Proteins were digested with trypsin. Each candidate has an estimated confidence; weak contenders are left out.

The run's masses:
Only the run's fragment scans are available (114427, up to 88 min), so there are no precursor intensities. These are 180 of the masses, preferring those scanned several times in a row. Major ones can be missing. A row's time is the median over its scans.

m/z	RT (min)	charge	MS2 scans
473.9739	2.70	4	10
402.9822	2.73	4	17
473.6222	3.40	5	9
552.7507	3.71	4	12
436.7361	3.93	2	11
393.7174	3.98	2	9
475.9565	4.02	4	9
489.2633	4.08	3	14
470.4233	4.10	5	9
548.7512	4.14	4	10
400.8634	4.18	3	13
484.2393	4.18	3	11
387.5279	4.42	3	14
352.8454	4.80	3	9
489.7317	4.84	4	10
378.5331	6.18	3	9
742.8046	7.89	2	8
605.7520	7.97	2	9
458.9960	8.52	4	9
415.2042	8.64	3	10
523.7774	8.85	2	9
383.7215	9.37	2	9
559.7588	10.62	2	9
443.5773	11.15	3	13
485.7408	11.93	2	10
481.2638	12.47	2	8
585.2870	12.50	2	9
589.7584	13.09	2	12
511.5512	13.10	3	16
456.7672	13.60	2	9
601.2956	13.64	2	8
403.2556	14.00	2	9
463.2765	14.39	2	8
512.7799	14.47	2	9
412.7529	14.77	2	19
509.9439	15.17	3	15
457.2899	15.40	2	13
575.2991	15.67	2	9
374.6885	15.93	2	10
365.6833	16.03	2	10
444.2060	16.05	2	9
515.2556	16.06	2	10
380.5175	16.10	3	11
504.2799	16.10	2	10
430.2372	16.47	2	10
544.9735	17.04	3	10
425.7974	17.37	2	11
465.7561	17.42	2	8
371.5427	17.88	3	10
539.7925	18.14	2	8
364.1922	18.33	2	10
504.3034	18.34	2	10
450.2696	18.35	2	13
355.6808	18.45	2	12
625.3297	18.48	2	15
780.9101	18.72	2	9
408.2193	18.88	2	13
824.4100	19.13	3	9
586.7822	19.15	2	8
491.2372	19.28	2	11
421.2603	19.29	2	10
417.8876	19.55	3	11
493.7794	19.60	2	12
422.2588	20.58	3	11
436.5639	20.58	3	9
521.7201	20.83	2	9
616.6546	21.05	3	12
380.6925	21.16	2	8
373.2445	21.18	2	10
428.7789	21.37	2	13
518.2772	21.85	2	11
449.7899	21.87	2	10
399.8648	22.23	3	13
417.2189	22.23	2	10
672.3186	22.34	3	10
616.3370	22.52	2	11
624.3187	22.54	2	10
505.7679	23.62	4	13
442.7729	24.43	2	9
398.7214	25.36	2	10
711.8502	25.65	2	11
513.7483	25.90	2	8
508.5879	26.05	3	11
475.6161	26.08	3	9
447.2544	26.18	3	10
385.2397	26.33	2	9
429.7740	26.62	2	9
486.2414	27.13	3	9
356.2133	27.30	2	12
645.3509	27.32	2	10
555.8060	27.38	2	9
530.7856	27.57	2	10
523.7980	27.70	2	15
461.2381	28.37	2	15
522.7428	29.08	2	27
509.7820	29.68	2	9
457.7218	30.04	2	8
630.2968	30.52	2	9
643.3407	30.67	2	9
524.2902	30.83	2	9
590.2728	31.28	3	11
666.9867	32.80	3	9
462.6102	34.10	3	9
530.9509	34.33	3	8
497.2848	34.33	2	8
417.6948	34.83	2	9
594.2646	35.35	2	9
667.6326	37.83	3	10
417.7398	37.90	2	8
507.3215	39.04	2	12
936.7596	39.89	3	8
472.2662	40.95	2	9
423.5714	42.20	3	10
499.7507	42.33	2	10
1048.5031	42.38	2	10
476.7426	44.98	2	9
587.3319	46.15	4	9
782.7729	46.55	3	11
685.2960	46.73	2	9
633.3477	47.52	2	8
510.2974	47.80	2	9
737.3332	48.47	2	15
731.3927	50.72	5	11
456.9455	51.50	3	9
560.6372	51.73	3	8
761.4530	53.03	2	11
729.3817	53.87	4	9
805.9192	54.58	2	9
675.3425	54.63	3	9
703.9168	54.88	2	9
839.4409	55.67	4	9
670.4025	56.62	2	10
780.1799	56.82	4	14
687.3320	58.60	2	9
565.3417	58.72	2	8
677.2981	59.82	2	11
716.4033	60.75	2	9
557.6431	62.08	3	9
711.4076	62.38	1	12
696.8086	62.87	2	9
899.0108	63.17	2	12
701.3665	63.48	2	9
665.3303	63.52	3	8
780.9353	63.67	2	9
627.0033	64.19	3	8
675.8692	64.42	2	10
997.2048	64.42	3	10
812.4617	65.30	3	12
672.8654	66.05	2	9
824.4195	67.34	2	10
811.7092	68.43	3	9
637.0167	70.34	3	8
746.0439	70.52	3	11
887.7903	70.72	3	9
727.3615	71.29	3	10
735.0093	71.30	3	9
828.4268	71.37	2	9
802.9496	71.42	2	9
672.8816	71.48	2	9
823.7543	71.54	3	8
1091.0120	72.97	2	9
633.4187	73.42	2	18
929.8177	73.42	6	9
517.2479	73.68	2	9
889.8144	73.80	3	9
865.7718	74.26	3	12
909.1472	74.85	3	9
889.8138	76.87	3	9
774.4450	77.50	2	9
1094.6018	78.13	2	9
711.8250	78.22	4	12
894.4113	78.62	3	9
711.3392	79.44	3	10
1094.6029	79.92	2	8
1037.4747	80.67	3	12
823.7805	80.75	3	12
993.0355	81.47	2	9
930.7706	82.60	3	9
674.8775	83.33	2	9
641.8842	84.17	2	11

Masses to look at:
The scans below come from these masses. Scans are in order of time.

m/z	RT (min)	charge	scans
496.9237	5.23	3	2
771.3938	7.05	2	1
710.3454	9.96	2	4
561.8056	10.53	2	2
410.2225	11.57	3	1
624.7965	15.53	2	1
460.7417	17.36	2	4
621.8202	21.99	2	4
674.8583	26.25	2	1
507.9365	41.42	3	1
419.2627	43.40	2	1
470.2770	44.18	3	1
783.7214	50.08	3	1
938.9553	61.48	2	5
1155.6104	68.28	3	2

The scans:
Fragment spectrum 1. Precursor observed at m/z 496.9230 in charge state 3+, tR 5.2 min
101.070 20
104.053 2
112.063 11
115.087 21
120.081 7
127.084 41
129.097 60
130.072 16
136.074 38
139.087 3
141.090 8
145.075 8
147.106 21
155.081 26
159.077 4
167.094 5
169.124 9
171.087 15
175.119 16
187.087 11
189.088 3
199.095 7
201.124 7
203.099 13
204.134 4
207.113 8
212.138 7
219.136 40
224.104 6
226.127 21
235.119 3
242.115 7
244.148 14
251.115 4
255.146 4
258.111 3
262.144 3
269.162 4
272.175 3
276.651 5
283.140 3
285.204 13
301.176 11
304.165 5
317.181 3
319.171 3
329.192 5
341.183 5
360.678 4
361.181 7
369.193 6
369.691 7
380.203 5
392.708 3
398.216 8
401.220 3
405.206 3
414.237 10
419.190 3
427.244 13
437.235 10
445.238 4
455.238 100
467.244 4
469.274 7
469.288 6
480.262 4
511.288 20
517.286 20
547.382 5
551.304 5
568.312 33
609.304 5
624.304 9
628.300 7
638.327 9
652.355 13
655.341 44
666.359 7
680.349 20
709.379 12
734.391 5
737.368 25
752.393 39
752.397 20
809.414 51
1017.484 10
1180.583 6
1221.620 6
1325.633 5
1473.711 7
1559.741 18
Call: WPLPWGHGASQPR [0.65]
What each peak is:
175.119  y1
255.146  y2-NH3
272.175  y2
405.206  y8++
609.304  b11++
680.349  b5
737.368  b6
752.393  y7
809.414  y8

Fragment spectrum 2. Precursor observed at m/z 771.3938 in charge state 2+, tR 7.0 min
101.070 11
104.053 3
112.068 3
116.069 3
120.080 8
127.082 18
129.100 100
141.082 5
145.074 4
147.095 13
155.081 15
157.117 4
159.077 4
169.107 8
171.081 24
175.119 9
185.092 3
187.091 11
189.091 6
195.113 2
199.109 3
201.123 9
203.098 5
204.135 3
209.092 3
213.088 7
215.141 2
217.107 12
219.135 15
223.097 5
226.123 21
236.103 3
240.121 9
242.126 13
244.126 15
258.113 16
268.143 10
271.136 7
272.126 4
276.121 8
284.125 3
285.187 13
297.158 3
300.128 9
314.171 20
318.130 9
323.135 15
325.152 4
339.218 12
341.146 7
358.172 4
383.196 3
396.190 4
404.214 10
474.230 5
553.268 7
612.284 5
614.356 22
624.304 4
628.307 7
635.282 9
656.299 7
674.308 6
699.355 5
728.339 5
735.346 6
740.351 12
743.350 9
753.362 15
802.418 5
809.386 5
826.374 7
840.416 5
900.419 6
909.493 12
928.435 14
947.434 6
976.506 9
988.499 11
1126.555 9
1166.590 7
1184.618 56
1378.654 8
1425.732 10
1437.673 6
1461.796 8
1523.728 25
Call: DNKPVADSTPLKQE [0.80]
What each peak is:
101.070  immonium Q
258.113  y2-H2O
276.121  y2
341.146  b3-NH3
358.172  b3
404.214  y3
614.356  y5
740.351  b7
802.418  y7
809.386  b8-H2O
900.419  y8-NH3
928.435  b9
988.499  y9
1166.590  y11-H2O
1184.618  y11

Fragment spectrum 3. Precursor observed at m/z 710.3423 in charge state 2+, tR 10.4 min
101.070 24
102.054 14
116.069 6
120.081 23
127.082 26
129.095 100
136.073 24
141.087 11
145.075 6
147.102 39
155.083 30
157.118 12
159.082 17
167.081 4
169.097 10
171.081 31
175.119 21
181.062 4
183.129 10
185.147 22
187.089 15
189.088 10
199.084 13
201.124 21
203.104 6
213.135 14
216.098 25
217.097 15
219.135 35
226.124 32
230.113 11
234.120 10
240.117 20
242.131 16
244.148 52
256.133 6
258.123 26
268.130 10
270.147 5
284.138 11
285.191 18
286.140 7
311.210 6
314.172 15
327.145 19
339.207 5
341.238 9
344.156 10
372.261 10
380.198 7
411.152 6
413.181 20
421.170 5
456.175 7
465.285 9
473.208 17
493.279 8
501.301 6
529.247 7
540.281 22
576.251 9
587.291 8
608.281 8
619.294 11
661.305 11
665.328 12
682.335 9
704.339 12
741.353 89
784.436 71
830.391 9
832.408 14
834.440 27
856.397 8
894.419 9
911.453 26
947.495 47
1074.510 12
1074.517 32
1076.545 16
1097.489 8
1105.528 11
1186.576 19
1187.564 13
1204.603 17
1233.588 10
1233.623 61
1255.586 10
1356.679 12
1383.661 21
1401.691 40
Call: TNQEYPWEKPK [0.90]
What each peak is:
101.070  immonium Q
102.054  immonium E
136.073  immonium Y
216.098  b2
344.156  b3
372.261  y3
456.175  b4-NH3
501.301  y4
784.436  y6
947.495  y7
1076.545  y8
1186.576  y9-H2O
1187.564  y9-NH3
1204.603  y9
1255.586  b10-H2O

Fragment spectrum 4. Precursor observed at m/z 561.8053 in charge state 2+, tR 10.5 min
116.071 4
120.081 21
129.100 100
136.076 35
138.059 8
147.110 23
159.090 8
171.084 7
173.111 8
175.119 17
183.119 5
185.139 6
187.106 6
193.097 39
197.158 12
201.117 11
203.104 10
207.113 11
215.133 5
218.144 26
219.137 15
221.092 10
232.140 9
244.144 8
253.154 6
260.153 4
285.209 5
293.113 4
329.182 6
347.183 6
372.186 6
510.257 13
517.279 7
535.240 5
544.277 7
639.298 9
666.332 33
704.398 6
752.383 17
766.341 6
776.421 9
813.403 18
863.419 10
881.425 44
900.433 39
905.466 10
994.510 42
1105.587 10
Call: KLELEYEAK [0.99]
What each peak is:
136.076  immonium Y
329.182  y3-H2O
510.257  y4
535.240  int(ELEY)
639.298  y5
752.383  y6
776.421  b6
863.419  y7-H2O
881.425  y7
905.466  b7
994.510  y8

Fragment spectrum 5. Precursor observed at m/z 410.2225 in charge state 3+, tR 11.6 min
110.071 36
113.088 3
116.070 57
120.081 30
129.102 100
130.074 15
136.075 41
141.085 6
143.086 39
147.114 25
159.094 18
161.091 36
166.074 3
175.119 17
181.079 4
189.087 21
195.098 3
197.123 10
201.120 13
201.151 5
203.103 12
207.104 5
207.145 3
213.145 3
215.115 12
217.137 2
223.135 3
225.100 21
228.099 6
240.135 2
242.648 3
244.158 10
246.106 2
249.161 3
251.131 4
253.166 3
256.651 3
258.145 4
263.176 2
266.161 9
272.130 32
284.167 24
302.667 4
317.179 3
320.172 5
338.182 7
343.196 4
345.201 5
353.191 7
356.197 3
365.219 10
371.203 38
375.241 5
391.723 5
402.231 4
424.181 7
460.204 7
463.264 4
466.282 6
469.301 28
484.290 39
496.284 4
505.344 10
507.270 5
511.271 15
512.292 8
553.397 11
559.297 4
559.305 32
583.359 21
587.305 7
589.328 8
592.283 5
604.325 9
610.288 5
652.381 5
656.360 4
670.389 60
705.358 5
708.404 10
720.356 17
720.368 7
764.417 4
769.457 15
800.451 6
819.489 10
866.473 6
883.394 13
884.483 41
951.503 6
Call: STGVDVSVISHK [0.99]
What each peak is:
110.071  immonium H
129.102  y1-H2O
147.114  y1
161.091  a2
189.087  b2
228.099  b3-H2O
240.135  int(TGV-H2O)
242.648  y4++
246.106  b3
258.145  int(TGV)
266.161  y2-H2O
320.172  int(ISH-H2O)
338.182  int(ISH)
353.191  y3-H2O
371.203  y3
460.204  b5
466.282  y4-H2O
484.290  y4
583.359  y5
652.381  y6-H2O
670.389  y6
769.457  y7
866.473  y8-H2O
884.483  y8

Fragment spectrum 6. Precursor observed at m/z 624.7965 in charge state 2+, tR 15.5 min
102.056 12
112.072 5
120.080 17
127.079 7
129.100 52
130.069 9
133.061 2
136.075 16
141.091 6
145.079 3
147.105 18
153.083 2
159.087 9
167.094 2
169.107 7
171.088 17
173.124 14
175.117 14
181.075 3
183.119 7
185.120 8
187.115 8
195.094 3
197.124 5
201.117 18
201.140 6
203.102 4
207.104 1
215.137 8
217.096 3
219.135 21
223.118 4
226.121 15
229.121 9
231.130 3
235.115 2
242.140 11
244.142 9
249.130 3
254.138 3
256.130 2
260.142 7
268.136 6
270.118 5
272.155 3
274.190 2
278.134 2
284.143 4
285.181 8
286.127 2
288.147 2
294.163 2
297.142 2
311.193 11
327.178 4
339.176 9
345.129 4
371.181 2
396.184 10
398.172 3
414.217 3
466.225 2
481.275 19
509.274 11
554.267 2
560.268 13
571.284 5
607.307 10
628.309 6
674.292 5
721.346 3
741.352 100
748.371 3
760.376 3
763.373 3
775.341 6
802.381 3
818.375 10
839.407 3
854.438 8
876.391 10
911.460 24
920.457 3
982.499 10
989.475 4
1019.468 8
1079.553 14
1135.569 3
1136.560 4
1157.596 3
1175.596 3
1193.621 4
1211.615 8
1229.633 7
Call: TGTLTTFEGAHN [0.85]
What each peak is:
102.056  immonium E
120.080  immonium F
133.061  y1
270.118  y2
674.292  y6
775.341  y7
876.391  y8
989.475  y9

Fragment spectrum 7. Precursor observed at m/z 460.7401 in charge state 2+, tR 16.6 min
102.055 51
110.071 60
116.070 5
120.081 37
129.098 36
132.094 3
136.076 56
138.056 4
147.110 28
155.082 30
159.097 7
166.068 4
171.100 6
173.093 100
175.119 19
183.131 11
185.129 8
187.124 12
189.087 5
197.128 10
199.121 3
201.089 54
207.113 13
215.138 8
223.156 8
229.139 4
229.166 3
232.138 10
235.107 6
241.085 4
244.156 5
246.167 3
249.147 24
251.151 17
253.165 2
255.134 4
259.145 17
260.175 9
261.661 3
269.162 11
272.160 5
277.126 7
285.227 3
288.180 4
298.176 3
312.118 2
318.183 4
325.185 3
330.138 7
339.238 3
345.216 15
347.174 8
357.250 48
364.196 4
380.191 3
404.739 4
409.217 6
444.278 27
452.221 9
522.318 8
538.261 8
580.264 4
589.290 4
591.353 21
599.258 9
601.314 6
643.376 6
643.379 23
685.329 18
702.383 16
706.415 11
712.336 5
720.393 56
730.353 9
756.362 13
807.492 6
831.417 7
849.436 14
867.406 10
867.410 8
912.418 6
Call: AEEFSPLK [0.98]
What each peak is:
102.055  immonium E
120.081  immonium F
173.093  a2
201.089  b2
298.176  int(SPL)
312.118  b3-H2O
339.238  y3-H2O
357.250  y3
444.278  y4
452.221  prec-NH3++
591.353  y5
702.383  y6-H2O
720.393  y6
756.362  b7-H2O
831.417  y7-H2O
849.436  y7

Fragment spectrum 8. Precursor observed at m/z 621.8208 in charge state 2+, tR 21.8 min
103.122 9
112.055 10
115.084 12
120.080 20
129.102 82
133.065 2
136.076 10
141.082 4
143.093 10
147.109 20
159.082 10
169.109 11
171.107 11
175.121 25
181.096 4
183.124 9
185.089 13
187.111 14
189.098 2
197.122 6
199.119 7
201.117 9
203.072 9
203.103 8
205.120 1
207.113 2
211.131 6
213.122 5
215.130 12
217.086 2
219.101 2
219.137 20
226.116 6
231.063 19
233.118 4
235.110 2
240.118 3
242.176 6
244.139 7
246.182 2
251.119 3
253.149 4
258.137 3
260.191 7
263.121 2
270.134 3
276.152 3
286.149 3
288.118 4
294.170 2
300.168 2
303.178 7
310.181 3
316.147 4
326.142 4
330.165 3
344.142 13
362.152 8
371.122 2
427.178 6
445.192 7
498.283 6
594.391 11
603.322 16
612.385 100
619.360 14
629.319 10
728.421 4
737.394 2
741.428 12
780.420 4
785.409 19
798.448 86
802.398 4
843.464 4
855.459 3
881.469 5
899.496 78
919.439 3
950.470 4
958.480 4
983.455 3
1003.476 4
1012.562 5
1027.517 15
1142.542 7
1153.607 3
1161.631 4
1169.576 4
Call: DDLTGEPLVQR [0.99]
What each peak is:
175.121  y1
231.063  b2
286.149  y2-NH3
288.118  int(TGE)
303.178  y2
316.147  a3
330.165  int(DLT)
344.142  b3
427.178  b4-H2O
445.192  b4
498.283  y9-NH3++
612.385  y5
741.428  y6
798.448  y7
881.469  y8-H2O
899.496  y8
1012.562  y9

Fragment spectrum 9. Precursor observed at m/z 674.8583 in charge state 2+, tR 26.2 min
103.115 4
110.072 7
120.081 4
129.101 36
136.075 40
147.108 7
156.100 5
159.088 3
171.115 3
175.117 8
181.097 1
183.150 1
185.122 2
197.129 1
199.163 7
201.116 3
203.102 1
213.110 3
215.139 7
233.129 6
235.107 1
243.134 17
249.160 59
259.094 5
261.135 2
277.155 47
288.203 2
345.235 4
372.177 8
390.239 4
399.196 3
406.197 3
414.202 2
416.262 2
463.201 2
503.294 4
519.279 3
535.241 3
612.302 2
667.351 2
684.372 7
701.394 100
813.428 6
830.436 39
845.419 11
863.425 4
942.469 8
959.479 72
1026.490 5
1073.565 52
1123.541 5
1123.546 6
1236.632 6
Call: LYIEEPTSQIR [0.99]
What each peak is:
136.075  immonium Y
175.117  y1
215.139  int(IE-CO)
243.134  int(IE)
249.160  a2
259.094  int(EE)
277.155  b2
288.203  y2
372.177  int(IEE)
390.239  b3
406.197  int(YIE)
414.202  int(PTSQ)
416.262  y3
503.294  y4
519.279  b4
535.241  int(YIEE)
684.372  y6-NH3
701.394  y6
830.436  y7
959.479  y8

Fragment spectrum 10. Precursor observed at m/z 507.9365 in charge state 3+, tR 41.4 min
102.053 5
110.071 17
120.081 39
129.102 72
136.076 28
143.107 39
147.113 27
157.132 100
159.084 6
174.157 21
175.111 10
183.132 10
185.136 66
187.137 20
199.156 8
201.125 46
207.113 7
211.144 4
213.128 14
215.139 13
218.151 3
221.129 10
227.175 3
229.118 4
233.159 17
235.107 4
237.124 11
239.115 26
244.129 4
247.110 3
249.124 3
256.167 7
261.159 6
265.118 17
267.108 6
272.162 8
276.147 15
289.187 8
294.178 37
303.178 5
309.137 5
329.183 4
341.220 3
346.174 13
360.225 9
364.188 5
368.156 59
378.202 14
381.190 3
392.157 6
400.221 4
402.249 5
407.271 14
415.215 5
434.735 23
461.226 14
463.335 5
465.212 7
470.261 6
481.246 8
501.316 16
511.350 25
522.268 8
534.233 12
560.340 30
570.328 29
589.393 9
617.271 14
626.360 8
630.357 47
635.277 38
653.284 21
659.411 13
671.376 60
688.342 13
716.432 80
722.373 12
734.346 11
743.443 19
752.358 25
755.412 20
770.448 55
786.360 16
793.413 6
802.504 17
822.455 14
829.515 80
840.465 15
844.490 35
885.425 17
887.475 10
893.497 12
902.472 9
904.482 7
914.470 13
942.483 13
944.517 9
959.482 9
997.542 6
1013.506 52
Call: THEPSTVVTYLFK [0.99]
What each peak is:
110.071  immonium H
120.081  immonium F
129.102  y1-H2O
136.076  immonium Y
147.113  y1
239.115  b2
294.178  y2
346.174  int(VTY-H2O)
364.188  int(VTY)
368.156  b3
378.202  int(TYL)
407.271  y3
465.212  b4
534.233  b5-H2O
570.328  y4
635.277  b6-H2O
653.284  b6
671.376  y5
688.342  b12++
734.346  b7-H2O
752.358  b7
770.448  y6

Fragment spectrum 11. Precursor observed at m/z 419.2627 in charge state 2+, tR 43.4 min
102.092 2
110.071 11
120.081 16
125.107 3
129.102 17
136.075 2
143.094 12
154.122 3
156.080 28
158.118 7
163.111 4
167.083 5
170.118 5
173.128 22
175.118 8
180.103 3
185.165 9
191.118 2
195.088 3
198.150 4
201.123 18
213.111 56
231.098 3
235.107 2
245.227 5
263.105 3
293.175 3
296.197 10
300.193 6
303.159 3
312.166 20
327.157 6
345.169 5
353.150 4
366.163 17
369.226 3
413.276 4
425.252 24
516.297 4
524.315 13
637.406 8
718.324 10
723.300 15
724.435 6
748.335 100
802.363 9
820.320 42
Call: LSLVLVGH [0.99]
What each peak is:
110.071  immonium H
173.128  a2
195.088  y2-H2O
201.123  b2
296.197  b3-H2O
300.193  int(SLV)
312.166  y3
413.276  b4
425.252  y4
524.315  y5
637.406  y6
724.435  y7

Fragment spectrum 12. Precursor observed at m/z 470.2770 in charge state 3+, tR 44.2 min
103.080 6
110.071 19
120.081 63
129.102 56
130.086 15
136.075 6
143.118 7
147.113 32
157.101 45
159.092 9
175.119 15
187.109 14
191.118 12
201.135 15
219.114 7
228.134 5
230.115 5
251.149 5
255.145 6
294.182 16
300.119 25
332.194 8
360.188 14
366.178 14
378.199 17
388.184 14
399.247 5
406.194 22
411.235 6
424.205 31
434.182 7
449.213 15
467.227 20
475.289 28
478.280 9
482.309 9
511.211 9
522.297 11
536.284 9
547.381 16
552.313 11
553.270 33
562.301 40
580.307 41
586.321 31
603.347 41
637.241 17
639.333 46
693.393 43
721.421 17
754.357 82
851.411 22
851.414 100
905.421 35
Call: DLHTLLIQTNIK [0.99]
What each peak is:
110.071  immonium H
129.102  y1-H2O
130.086  y1-NH3
147.113  y1
366.178  b3
449.213  b4-H2O
467.227  b4
475.289  y4
552.313  a5
562.301  b5-H2O
580.307  b5
586.321  y5-NH3
603.347  y5
693.393  b6

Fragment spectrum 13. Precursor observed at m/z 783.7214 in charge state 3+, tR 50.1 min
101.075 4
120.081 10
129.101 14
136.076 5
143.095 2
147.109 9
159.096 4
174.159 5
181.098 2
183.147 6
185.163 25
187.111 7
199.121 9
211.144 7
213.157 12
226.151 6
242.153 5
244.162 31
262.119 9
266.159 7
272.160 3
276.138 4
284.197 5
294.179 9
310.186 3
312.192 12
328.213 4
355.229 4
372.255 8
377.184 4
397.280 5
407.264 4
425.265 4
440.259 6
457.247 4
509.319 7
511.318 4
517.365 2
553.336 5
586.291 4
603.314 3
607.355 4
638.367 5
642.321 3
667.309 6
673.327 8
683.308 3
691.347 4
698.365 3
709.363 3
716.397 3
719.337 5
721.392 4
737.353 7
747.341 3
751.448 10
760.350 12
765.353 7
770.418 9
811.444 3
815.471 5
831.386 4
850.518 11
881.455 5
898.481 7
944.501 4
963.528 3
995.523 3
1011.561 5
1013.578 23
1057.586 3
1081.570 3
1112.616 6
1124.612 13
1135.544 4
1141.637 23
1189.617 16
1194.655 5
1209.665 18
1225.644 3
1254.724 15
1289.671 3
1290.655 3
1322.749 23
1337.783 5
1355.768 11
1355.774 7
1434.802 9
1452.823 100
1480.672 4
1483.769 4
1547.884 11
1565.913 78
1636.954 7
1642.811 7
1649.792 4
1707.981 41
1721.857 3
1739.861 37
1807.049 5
Call: FNVTFPPGDQLHTAETGEFLK at M+1 [0.40]
What each peak is:
120.081  immonium F
129.101  y1-H2O
262.119  b2
407.264  y3
719.337  b13-NH3++
1642.811  y15
1721.857  y16-H2O
1739.861  y16

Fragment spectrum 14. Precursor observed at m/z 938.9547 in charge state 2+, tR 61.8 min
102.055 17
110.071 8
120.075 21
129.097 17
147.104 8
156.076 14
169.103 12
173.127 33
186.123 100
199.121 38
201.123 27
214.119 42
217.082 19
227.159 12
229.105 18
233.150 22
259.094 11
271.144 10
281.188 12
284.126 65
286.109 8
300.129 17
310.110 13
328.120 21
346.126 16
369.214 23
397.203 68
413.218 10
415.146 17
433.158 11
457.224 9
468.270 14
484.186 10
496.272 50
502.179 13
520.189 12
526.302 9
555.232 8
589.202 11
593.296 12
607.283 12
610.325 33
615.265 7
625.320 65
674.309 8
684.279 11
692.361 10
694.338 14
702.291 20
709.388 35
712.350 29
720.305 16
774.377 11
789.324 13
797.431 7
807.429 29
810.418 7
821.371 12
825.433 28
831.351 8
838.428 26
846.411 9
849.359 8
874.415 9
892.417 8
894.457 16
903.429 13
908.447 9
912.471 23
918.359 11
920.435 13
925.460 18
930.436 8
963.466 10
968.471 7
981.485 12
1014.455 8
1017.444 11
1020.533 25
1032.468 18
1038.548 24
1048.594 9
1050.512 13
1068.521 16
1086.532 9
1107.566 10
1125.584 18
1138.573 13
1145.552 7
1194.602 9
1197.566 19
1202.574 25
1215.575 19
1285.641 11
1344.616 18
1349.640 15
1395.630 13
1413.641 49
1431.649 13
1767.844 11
Call: EQDPFALLLEESENGGK at M+1 [0.40]
What each peak is:
102.055  a1
186.123  y2-H2O
720.305  y7
831.351  y8-H2O
849.359  y8
1138.573  b10-H2O
1285.641  b11

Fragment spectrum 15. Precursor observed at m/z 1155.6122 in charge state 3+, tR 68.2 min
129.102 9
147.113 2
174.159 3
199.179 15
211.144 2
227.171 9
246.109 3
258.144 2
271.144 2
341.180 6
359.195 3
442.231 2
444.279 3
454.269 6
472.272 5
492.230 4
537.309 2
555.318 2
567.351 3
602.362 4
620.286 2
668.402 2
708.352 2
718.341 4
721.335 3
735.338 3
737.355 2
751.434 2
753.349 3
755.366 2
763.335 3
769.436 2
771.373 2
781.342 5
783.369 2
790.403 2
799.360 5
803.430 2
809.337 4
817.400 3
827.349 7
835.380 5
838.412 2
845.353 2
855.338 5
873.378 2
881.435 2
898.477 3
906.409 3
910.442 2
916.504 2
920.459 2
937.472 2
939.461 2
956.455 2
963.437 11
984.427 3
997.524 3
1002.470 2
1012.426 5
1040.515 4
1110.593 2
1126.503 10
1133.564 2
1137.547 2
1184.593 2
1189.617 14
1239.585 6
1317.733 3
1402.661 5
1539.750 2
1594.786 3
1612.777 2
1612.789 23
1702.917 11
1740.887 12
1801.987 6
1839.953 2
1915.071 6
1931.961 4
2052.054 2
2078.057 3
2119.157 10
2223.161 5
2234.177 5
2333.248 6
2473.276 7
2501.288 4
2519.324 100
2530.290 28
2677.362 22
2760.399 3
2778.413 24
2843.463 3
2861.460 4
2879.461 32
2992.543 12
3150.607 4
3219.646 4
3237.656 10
Call: LLSGTLTTFGYSGLNVVKPLYLYGANTQSEEK at M+1 [0.99]
What each peak is:
129.102  y1-H2O
147.113  y1
199.179  a2
211.144  int(PL)
227.171  b2
246.109  int(SGT)
258.144  y2-H2O
359.195  int(LSGT)
454.269  b5-H2O
472.272  b5
492.230  y4
567.351  b6-H2O
620.286  y5
668.402  b7-H2O
721.335  y6
769.436  b8-H2O
835.380  y7
906.409  y8
916.504  b9-H2O
963.437  y9
1126.503  y10
1239.585  y11
1402.661  y12
1594.786  y14-H2O
1612.789  y14
1740.887  y15
1839.953  y16
2223.161  y20
2473.276  y22
2530.290  y23
2677.362  y24
2760.399  y25-H2O
2778.413  y25
2861.460  y26-H2O
2879.461  y26
2992.543  y27
3150.607  y29
3219.646  y30-H2O
3237.656  y30

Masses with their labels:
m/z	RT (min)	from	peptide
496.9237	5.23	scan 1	WPLPWGHGASQPR (uncertain)
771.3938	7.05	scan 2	DNKPVADSTPLKQE (uncertain)
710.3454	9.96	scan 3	TNQEYPWEKPK
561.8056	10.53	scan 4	KLELEYEAK
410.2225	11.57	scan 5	STGVDVSVISHK
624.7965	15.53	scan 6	TGTLTTFEGAHN
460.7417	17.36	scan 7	AEEFSPLK
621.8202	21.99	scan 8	DDLTGEPLVQR
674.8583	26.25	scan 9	LYIEEPTSQIR
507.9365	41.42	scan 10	THEPSTVVTYLFK
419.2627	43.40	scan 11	LSLVLVGH
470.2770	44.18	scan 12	DLHTLLIQTNIK
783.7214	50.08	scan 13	FNVTFPPGDQLHTAETGEFLK at M+1 (only a guess)
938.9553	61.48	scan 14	EQDPFALLLEESENGGK at M+1 (only a guess)
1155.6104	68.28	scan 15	LLSGTLTTFGYSGLNVVKPLYLYGANTQSEEK at M+1